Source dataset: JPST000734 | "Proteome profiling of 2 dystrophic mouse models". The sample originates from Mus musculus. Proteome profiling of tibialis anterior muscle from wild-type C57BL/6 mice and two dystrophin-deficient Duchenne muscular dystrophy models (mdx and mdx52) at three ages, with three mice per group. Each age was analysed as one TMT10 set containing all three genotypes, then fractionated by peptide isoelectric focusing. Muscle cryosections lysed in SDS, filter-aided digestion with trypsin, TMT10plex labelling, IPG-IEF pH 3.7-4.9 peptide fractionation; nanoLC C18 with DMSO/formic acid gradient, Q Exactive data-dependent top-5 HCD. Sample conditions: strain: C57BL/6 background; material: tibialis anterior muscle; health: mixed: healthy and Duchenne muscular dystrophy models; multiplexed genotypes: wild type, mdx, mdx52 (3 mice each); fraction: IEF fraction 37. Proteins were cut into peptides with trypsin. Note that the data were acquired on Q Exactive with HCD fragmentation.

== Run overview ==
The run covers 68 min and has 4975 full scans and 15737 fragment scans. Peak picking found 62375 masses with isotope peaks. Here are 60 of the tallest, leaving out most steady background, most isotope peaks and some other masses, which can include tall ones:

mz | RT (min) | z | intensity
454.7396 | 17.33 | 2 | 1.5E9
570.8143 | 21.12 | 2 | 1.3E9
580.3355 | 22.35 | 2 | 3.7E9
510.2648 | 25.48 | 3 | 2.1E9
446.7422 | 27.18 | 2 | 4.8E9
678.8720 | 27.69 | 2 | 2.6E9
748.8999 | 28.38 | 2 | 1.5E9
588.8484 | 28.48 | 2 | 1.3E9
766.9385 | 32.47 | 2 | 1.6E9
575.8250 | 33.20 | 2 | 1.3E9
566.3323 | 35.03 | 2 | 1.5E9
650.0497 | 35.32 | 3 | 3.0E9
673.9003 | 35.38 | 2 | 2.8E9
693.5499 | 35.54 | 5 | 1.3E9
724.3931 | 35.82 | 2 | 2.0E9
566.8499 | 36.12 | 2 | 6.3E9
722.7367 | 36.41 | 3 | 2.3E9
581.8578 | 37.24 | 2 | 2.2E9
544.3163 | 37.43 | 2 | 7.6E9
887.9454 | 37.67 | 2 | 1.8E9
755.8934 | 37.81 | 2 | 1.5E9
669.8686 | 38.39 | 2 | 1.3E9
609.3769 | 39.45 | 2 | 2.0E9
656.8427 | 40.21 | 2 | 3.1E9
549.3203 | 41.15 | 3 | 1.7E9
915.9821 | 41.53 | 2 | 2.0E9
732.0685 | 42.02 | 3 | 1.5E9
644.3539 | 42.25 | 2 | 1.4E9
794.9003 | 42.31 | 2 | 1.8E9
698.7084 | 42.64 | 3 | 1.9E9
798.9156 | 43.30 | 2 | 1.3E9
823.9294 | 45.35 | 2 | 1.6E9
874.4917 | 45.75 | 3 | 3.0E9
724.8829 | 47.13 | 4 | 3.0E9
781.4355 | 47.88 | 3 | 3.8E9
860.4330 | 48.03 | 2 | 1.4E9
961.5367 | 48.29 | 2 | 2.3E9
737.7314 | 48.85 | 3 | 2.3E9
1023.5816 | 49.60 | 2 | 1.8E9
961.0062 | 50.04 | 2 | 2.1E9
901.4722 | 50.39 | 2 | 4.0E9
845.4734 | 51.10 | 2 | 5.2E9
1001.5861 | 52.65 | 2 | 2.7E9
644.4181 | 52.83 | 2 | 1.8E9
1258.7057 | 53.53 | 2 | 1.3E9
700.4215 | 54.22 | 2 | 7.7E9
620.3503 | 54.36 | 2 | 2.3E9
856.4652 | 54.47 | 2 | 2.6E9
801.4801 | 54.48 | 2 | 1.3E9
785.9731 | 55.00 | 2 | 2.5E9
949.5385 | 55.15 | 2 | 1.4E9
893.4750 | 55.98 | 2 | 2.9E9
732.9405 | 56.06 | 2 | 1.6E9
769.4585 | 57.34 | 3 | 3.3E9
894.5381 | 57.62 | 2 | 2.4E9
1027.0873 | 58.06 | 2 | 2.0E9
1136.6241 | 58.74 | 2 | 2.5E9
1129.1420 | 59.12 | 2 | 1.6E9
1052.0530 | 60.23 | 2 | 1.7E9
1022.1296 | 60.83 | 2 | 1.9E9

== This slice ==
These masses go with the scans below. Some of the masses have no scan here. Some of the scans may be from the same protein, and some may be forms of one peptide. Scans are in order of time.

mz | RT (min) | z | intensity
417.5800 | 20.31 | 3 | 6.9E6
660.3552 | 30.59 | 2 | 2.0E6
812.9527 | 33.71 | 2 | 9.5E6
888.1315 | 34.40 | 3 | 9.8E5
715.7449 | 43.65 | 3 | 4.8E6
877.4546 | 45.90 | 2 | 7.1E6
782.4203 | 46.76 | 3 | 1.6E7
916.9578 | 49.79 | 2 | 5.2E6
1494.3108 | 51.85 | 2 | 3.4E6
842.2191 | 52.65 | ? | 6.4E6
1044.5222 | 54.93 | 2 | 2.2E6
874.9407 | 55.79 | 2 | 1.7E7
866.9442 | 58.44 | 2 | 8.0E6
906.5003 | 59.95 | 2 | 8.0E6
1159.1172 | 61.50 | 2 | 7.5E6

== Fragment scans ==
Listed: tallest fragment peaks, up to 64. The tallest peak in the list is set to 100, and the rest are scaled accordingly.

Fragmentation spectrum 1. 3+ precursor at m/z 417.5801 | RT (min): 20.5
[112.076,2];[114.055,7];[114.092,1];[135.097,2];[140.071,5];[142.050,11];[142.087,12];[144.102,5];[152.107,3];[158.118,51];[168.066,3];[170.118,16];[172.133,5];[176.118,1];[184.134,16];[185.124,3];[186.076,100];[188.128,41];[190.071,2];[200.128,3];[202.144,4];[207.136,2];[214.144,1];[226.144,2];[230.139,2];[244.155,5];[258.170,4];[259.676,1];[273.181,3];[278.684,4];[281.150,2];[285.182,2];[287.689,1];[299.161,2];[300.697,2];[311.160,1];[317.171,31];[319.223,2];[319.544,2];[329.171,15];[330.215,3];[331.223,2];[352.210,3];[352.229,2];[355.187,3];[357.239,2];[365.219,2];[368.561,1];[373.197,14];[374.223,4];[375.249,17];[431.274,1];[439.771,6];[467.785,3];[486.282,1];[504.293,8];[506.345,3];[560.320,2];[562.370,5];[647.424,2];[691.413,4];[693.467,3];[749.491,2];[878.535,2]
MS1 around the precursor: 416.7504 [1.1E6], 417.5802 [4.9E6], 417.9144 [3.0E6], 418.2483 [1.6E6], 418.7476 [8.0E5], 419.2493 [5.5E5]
Sequence: no reliable match

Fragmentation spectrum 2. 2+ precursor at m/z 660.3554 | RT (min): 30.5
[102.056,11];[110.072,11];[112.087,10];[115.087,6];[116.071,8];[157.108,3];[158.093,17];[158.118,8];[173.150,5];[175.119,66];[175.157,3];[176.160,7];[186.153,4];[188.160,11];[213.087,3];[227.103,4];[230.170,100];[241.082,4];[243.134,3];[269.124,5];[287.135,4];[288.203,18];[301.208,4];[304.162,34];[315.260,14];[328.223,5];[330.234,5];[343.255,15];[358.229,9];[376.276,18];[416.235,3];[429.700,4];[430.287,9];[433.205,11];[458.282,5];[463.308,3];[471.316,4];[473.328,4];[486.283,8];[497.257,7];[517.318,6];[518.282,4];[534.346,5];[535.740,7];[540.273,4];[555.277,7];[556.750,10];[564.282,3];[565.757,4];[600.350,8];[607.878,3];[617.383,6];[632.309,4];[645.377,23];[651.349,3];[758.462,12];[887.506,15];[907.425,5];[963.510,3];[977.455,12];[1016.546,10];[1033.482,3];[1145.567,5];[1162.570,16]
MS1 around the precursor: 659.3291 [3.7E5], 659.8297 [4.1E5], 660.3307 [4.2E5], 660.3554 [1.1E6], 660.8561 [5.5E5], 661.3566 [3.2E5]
Sequence: [+229.1629]-LSSQLEEER (confidence 0.99)
Protein: CTTNBP2 N-terminal-like protein (Cttnbp2nl, Q99LJ0)
Marked peaks: immonium E at 102.056, immonium R-NH3 at 112.087, y1-H2O at 157.108, y1-NH3 at 158.093, y1 at 175.119, whole tag at 230.170, y2-NH3 at 287.135, y2 at 304.162, a1 at 315.260, b1 at 343.255, b2 at 430.287, y3 at 433.205, b3 at 517.318, a4 at 617.383, b4 at 645.377, precursor-H2O 2+ at 651.349, b5 at 758.462, b6 at 887.506, y8 at 977.455, b7 at 1016.546

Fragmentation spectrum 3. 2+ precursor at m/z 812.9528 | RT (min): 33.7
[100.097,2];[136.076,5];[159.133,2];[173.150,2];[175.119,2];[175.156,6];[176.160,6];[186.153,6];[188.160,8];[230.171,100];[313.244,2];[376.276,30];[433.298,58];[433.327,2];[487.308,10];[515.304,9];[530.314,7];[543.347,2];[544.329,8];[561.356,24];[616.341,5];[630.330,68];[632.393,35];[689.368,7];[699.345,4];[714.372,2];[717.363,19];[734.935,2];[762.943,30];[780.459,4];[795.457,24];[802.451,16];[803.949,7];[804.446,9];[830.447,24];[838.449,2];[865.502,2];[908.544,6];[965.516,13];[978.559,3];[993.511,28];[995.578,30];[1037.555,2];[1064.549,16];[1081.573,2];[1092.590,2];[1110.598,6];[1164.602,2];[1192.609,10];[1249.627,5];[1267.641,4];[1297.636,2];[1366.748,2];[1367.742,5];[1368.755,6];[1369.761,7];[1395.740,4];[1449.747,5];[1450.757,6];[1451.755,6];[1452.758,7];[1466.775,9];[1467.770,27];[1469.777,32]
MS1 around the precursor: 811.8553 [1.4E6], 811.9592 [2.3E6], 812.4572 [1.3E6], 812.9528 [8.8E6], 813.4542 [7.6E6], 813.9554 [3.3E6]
Sequence: [+229.1629]-GK[+100.0160]DSLYAQGK[+229.1629] (confidence 0.90)
Protein: Large ribosomal subunit protein eL42 (Rpl36a, P83882)
Marked peaks: immonium Y at 136.076, whole tag at 230.171, y1 at 376.276, y2 at 433.298, a2 at 487.308, b2 at 515.304, y3-H2O at 543.347, y3-NH3 at 544.329, y3 at 561.356, b3 at 630.330, y4 at 632.393, a4 at 689.368, b4 at 717.363, y5 at 795.457, a5 at 802.451, precursor-H2O 2+ at 803.949, precursor-NH3 2+ at 804.446, b5 at 830.447, y6 at 908.544, a6 at 965.516, b6 at 993.511, y7 at 995.578, b7 at 1064.549, y8-H2O at 1092.590, y8 at 1110.598, b8 at 1192.609, b9 at 1249.627

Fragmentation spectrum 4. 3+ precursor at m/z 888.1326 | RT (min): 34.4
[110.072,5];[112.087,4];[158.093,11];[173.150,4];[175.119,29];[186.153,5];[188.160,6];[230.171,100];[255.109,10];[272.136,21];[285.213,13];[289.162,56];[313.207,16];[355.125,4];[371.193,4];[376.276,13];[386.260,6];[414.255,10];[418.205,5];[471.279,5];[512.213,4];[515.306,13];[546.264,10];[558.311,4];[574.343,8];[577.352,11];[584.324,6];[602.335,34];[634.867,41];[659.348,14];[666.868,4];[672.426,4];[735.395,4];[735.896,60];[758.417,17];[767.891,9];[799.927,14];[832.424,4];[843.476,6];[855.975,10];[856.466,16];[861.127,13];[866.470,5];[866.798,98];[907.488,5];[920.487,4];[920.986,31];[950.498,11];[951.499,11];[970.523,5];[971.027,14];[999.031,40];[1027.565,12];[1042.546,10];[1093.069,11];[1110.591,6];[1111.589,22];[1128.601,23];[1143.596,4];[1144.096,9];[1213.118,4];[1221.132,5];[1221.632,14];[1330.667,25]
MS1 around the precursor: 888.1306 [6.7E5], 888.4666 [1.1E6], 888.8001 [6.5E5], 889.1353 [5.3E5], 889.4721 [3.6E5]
Sequence: [+229.1629]-M[+15.9949]TTSPPK[+229.1629]DSDQLEVIQENR (confidence 0.99)
Protein: E3 ubiquitin-protein ligase UBR4 (Ubr4, A2AN08)
Marked peaks: immonium R-NH3 at 112.087, y1-NH3 at 158.093, y1 at 175.119, whole tag at 230.171, y2-NH3 at 272.136, y2 at 289.162, QLE internal at 371.193, b2-CH4SO at 414.255, y3 at 418.205, b3-CH4SO at 515.306, y4 at 546.264, b4-CH4SO at 602.335, y5 at 659.348, b8 2+ at 666.868, y6 at 758.417, b10 2+ at 767.891, precursor-CH4SO 3+ at 866.798, y14 2+ at 950.498, y15 2+ at 999.031, y16 2+ at 1042.546, y17 2+ at 1093.069, y9-H2O at 1110.591, y9 at 1128.601, y18 2+ at 1143.596, y18 2+ M+1 at 1144.096, y11 at 1330.667

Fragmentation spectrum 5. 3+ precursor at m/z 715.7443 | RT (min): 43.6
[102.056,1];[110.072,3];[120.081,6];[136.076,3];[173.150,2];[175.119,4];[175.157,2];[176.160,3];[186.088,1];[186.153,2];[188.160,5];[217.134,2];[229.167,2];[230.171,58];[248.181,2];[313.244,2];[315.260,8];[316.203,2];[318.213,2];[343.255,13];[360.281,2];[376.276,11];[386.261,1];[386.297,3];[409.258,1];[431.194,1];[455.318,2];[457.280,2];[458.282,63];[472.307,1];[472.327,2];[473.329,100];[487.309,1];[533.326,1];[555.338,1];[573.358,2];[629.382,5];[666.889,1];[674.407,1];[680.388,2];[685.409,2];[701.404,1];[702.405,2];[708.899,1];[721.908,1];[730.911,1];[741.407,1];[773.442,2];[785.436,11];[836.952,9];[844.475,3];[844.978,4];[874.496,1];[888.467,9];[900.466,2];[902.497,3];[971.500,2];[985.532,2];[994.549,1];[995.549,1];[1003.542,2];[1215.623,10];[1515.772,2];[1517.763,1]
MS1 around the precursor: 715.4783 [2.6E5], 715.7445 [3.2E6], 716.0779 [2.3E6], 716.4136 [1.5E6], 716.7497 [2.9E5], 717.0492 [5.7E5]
Sequence: [+229.1629]-LDPFADGGK[+229.1629]TPDPK[+229.1629] (confidence 0.99)
Protein: Splicing factor 3B subunit 1 (Sf3b1, Q99NB9)
Marked peaks: immonium F at 120.081, whole tag at 230.171, a1 at 315.260, b1 at 343.255, y1 at 376.276, DPFA internal at 431.194, y2-H2O at 455.318, b2 at 458.282, GGK[+229.1629] internal at 472.307, y2 at 473.329, b3 at 555.338, GGK[+229.1629]T internal at 573.358, y8 2+ at 629.382, a4 at 674.407, b9 2+ at 680.388, y4 at 685.409, b4 at 702.405, b10-H2O 2+ at 721.908, b10 2+ at 730.911, b5 at 773.442, b12 2+ at 836.952, y12 2+ at 844.475, y12 2+ M+1 at 844.978, b6 at 888.467

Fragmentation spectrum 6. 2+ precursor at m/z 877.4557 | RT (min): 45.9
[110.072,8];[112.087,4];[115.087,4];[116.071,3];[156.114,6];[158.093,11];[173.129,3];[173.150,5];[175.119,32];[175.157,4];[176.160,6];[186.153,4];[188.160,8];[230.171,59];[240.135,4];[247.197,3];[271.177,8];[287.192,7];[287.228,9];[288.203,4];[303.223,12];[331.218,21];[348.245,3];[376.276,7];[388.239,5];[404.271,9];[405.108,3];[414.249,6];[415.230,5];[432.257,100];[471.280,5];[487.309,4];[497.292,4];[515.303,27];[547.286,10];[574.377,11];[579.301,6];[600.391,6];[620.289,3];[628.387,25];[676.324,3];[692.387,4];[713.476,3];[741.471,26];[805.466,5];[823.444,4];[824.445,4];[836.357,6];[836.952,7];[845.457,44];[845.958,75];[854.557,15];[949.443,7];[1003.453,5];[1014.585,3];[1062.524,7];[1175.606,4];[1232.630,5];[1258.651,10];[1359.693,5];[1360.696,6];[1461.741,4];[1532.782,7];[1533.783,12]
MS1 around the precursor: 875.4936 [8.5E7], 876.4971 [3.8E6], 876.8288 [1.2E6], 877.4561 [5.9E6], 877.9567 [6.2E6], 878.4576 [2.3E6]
Sequence: [+229.1629]-TTM[+15.9949]ILLC[+57.0215]EDGSLR (confidence 0.99)
Protein: E3 ubiquitin-protein ligase UBR4 (Ubr4, A2AN08)
Marked peaks: immonium R-NH3 at 112.087, y1-NH3 at 158.093, y1 at 175.119, whole tag at 230.171, y2-NH3 at 271.177, y2 at 288.203, a1 at 303.223, b1 at 331.218, a2 at 404.271, C[+57.0215]ED internal at 405.108, y4-H2O at 414.249, y4-NH3 at 415.230, b3-CH4SO at 515.303, y5 at 547.286, b3 at 579.301, b4-CH4SO at 628.387, y6 at 676.324, b4 at 692.387, b5-CH4SO at 741.471, b5 at 805.466, y7 at 836.357, precursor-CH4SO 2+ at 845.457, precursor-CH4SO 2+ M+1 at 845.958, b6-CH4SO at 854.557, y8 at 949.443, b7-CH4SO at 1014.585, y9 at 1062.524, y10 at 1175.606, y11-CH4SO at 1258.651, y12-CH4SO at 1359.693, y12-CH4SO M+1 at 1360.696

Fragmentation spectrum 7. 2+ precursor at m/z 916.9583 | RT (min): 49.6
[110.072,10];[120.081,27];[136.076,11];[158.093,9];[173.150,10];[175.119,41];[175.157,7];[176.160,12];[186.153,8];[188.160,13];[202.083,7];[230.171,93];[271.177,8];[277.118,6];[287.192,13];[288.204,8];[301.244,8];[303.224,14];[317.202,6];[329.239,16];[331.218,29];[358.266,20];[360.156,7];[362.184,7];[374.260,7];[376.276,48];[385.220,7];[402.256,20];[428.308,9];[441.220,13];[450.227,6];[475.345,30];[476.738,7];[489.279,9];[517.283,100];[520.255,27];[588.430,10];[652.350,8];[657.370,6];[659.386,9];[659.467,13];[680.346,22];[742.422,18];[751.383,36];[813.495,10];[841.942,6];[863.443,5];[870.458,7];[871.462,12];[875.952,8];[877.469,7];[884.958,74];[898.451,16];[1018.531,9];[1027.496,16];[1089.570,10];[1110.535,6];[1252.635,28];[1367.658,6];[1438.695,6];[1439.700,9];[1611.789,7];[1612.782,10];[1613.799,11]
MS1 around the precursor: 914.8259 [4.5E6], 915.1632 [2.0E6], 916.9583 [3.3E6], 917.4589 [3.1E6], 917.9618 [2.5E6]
Sequence: [+229.1629]-TADYAFEM[+15.9949]AVSNIR (confidence 0.99)
Protein: Hydroxyacid-oxoacid transhydrogenase, mitochondrial (Adhfe1, Q8R0N6)
Marked peaks: immonium F at 120.081, immonium Y at 136.076, y1-NH3 at 158.093, y1 at 175.119, whole tag at 230.171, y2-NH3 at 271.177, y2 at 288.204, a1 at 303.224, b1 at 331.218, a2 at 374.260, y3-NH3 at 385.220, b2 at 402.256, y4 at 489.279, b3 at 517.283, a4 at 652.350, y6 at 659.386, b4 at 680.346, y7-CH4SO at 742.422, b5 at 751.383, a6 at 870.458, y8-CH4SO at 871.462, precursor-CH4SO 2+ at 884.958, b6 at 898.451, y9-CH4SO at 1018.531, b7 at 1027.496, y10-CH4SO at 1089.570, b8-CH4SO at 1110.535, y11-CH4SO at 1252.635, y12-CH4SO at 1367.658, y13-CH4SO at 1438.695, y13-CH4SO M+1 at 1439.700

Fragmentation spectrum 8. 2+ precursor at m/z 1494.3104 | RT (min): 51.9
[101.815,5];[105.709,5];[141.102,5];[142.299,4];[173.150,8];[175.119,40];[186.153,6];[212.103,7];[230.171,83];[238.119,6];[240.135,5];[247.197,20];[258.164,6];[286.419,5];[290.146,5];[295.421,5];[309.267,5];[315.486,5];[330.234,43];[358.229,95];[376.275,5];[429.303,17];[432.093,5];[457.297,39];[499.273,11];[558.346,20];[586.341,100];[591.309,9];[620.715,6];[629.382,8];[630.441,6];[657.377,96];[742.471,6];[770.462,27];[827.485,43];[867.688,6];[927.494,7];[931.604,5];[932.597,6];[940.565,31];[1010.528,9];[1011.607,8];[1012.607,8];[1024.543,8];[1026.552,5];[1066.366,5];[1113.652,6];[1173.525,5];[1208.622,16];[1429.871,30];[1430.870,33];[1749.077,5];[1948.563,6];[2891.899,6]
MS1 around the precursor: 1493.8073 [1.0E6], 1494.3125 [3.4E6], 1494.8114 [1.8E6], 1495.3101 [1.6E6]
Sequence: [+229.1629]-QVEALGLATGVSPAPGTPSPPPAATVTDR via the M+1 peak (confidence 0.99)
Protein: Smoothelin-like protein 2 (Smtnl2, Q8CI12)
Marked peaks: y1 at 175.119, whole tag at 230.171, PAA internal at 240.135, y2 at 290.146, a1 at 330.234, b1 at 358.229, a2 at 429.303, b2 at 457.297, a3 at 558.346, b3 at 586.341, y5 at 591.309, a4 at 629.382, b4 at 657.377, a5 at 742.471, b5 at 770.462, b6 at 827.485, y9 at 927.494, b7 at 940.565, b8 at 1011.607, b8 M+1 at 1012.607, y10 at 1024.543, y12 at 1208.622

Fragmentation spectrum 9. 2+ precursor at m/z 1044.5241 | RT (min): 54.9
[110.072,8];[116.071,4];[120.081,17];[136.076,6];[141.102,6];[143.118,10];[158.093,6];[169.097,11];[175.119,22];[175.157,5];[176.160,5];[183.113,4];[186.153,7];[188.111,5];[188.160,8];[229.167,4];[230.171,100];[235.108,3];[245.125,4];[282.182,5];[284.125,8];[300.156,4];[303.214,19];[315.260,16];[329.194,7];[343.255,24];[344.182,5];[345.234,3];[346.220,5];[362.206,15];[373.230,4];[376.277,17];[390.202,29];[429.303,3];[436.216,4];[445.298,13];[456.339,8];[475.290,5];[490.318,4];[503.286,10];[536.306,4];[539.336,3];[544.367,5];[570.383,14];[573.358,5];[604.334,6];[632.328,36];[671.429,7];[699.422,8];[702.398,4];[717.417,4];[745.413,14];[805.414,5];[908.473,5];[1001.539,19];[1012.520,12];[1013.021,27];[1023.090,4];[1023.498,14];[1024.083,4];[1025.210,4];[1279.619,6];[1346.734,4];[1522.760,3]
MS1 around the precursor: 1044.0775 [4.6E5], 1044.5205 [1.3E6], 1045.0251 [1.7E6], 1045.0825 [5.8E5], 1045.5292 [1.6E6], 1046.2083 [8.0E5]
Sequence: [+229.1629]-C[+57.0215]LEIYDM[+15.9949]IGQAISSSR (confidence 0.99)
Protein: E3 ubiquitin-protein ligase UBR4 (Ubr4, A2AN08)
Marked peaks: immonium Y at 136.076, y1-NH3 at 158.093, y1 at 175.119, whole tag at 230.171, y2-NH3 at 245.125, a1 at 362.206, b1 at 390.202, y4 at 436.216, a2 at 475.290, b2 at 503.286, a3 at 604.334, b3 at 632.328, a4 at 717.417, b4 at 745.413, y8 at 805.414, b5 at 908.473, y10-CH4SO at 1001.539, precursor-CH4SO 2+ at 1012.520, precursor-CH4SO 2+ M+1 at 1013.021, b6 at 1023.498

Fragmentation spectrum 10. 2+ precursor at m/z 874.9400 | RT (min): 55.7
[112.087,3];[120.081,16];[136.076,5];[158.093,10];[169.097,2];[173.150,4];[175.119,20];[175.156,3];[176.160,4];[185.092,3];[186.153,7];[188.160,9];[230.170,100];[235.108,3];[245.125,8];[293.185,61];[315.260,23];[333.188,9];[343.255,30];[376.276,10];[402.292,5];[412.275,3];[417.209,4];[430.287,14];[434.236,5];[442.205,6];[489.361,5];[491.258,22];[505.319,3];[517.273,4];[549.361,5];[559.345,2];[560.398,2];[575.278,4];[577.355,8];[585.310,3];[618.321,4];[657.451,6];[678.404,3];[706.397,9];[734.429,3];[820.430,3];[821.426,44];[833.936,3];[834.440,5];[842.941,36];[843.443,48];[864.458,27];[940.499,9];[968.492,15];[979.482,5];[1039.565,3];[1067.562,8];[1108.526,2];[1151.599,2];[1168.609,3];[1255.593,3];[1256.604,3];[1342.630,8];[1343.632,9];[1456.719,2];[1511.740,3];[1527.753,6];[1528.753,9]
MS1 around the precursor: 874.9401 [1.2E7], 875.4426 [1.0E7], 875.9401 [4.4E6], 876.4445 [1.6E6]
Sequence: [+229.1629]-LSFEDFVTM[+15.9949]TASR (confidence 0.99)
Protein: Peflin (Pef1, Q8BFY6)
Marked peaks: immonium R-NH3 at 112.087, immonium F at 120.081, y1-NH3 at 158.093, y1 at 175.119, whole tag at 230.170, y2-NH3 at 245.125, a1 at 315.260, y3 at 333.188, b1 at 343.255, a2 at 402.292, b2-H2O at 412.275, y4-NH3 at 417.209, b2 at 430.287, y4 at 434.236, y5-CH4SO at 517.273, a3 at 549.361, b3-H2O at 559.345, b3 at 577.355, y6-CH4SO at 618.321, a4 at 678.404, b4 at 706.397, b5 at 821.426, precursor-CH4SO 2+ at 842.941, precursor-CH4SO 2+ M+1 at 843.443, y8-CH4SO at 864.458, a6 at 940.499, b6 at 968.492, y9-CH4SO at 979.482, a7 at 1039.565, b7 at 1067.562, y10-CH4SO at 1108.526, b8 at 1168.609, y11-CH4SO at 1255.593, y11-CH4SO M+1 at 1256.604, y12-CH4SO at 1342.630, y12-CH4SO M+1 at 1343.632

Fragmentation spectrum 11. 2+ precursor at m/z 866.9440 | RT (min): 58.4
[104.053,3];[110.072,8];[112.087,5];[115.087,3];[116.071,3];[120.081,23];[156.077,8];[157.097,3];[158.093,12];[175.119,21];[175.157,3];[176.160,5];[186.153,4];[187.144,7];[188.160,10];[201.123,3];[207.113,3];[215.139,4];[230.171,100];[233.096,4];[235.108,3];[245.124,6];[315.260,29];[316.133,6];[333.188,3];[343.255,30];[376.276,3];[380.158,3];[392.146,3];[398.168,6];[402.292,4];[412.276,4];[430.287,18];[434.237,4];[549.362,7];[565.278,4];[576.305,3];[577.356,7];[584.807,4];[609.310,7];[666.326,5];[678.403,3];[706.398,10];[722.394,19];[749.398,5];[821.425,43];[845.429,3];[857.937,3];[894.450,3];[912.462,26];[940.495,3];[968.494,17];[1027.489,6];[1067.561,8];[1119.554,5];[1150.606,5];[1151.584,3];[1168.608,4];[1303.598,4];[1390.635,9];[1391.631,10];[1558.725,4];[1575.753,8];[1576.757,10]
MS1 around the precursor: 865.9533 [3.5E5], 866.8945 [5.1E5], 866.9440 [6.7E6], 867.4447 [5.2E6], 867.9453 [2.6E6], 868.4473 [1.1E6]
Compared with scan 10, this peptide measures about 15.99 Da lighter. Recurring here: that scan's b4, b5, b6, b7, b8, y1, y3 and y4.
Sequence: [+229.1629]-LSFEDFVTMTASR (confidence 0.99)
Protein: Peflin (Pef1, Q8BFY6)
Marked peaks: immonium M at 104.053, immonium R-NH3 at 112.087, immonium F at 120.081, y1-NH3 at 158.093, y1 at 175.119, VT internal at 201.123, SF-CO internal at 207.113, whole tag at 230.171, TM internal at 233.096, SF internal at 235.108, y2-NH3 at 245.124, a1 at 315.260, y3 at 333.188, b1 at 343.255, FED internal at 392.146, a2 at 402.292, b2-H2O at 412.276, b2 at 430.287, y4 at 434.237, a3 at 549.362, y5 at 565.278, b3 at 577.356, y6 at 666.326, a4 at 678.403, b4 at 706.398, b5 at 821.425, precursor-H2O 2+ at 857.937, y8-H2O at 894.450, y8 at 912.462, a6 at 940.495, b6 at 968.494, y9 at 1027.489, b7 at 1067.561, b8-H2O at 1150.606, b8 at 1168.608, y11 at 1303.598, y12 at 1390.635, y12 M+1 at 1391.631

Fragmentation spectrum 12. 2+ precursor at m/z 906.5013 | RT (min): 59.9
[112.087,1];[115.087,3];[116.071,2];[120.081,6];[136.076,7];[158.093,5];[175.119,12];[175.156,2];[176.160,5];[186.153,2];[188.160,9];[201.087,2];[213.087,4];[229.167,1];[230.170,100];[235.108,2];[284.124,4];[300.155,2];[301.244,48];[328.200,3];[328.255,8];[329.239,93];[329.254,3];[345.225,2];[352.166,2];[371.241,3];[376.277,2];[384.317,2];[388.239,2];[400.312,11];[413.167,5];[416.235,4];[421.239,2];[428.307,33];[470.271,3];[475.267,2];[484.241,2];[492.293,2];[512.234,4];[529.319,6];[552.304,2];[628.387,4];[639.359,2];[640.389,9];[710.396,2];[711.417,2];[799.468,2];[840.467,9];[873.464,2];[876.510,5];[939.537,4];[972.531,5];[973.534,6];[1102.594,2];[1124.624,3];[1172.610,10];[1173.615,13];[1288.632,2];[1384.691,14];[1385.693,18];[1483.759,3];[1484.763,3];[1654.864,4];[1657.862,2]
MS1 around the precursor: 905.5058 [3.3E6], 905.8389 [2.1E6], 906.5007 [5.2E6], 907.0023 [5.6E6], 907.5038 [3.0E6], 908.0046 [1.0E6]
Sequence: [+229.1629]-VVPDAEVYAFFGLR (confidence 0.99)
Protein: Complement C5 (C5, P06684)
Marked peaks: immonium R-NH3 at 112.087, immonium F at 120.081, immonium Y at 136.076, y1-NH3 at 158.093, y1 at 175.119, AE internal at 201.087, PD internal at 213.087, whole tag at 230.170, YA internal at 235.108, PDA internal at 284.124, AEV internal at 300.155, a1 at 301.244, y3-NH3 at 328.200, b1 at 329.239, y3 at 345.225, FFG internal at 352.166, a2 at 400.312, PDAE internal at 413.167, b2 at 428.307, y4-NH3 at 475.267, y4 at 492.293, PDAEV internal at 512.234, y5 at 639.359, b4 at 640.389, y6 at 710.396, b6 at 840.467, y7 at 873.464, b7 at 939.537, y8 at 972.531, y8 M+1 at 973.534, b8 at 1102.594, y10 at 1172.610, y10 M+1 at 1173.615, y12 at 1384.691, y12 M+1 at 1385.693, y13 at 1483.759, y13 M+1 at 1484.763

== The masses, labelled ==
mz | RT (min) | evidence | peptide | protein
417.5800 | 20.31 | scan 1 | unknown | -
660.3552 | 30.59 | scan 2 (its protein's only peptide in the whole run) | [+229.1629]-LSSQLEEER | Cttnbp2nl (rests on one peptide)
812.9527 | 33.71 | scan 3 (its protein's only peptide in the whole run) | [+229.1629]-GK[+100.0160]DSLYAQGK[+229.1629] | Rpl36a (rests on one peptide)
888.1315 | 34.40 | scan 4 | [+229.1629]-M[+15.9949]TTSPPK[+229.1629]DSDQLEVIQENR | Ubr4
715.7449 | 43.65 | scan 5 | [+229.1629]-LDPFADGGK[+229.1629]TPDPK[+229.1629] | Sf3b1
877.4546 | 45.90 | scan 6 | [+229.1629]-TTM[+15.9949]ILLC[+57.0215]EDGSLR | Ubr4
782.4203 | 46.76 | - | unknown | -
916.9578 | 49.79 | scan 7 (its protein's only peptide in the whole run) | [+229.1629]-TADYAFEM[+15.9949]AVSNIR | Adhfe1 (rests on one peptide)
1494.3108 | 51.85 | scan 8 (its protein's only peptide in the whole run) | [+229.1629]-QVEALGLATGVSPAPGTPSPPPAATVTDR via the M+1 peak | Smtnl2 (rests on one peptide)
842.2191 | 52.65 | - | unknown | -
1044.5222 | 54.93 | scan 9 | [+229.1629]-C[+57.0215]LEIYDM[+15.9949]IGQAISSSR | Ubr4
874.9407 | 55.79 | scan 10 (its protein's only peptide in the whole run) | [+229.1629]-LSFEDFVTM[+15.9949]TASR | Pef1 (rests on one peptide)
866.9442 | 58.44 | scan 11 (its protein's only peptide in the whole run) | [+229.1629]-LSFEDFVTMTASR | Pef1 (rests on one peptide)
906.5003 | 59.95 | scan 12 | [+229.1629]-VVPDAEVYAFFGLR | C5
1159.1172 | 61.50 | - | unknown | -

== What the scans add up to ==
- Scans 4, 6 and 9: 3 peptides of E3 ubiquitin-protein ligase UBR4 (Ubr4, A2AN08). These scans cover residues 381-396, 1470-1488 and 2226-2238 of its 5180 residues.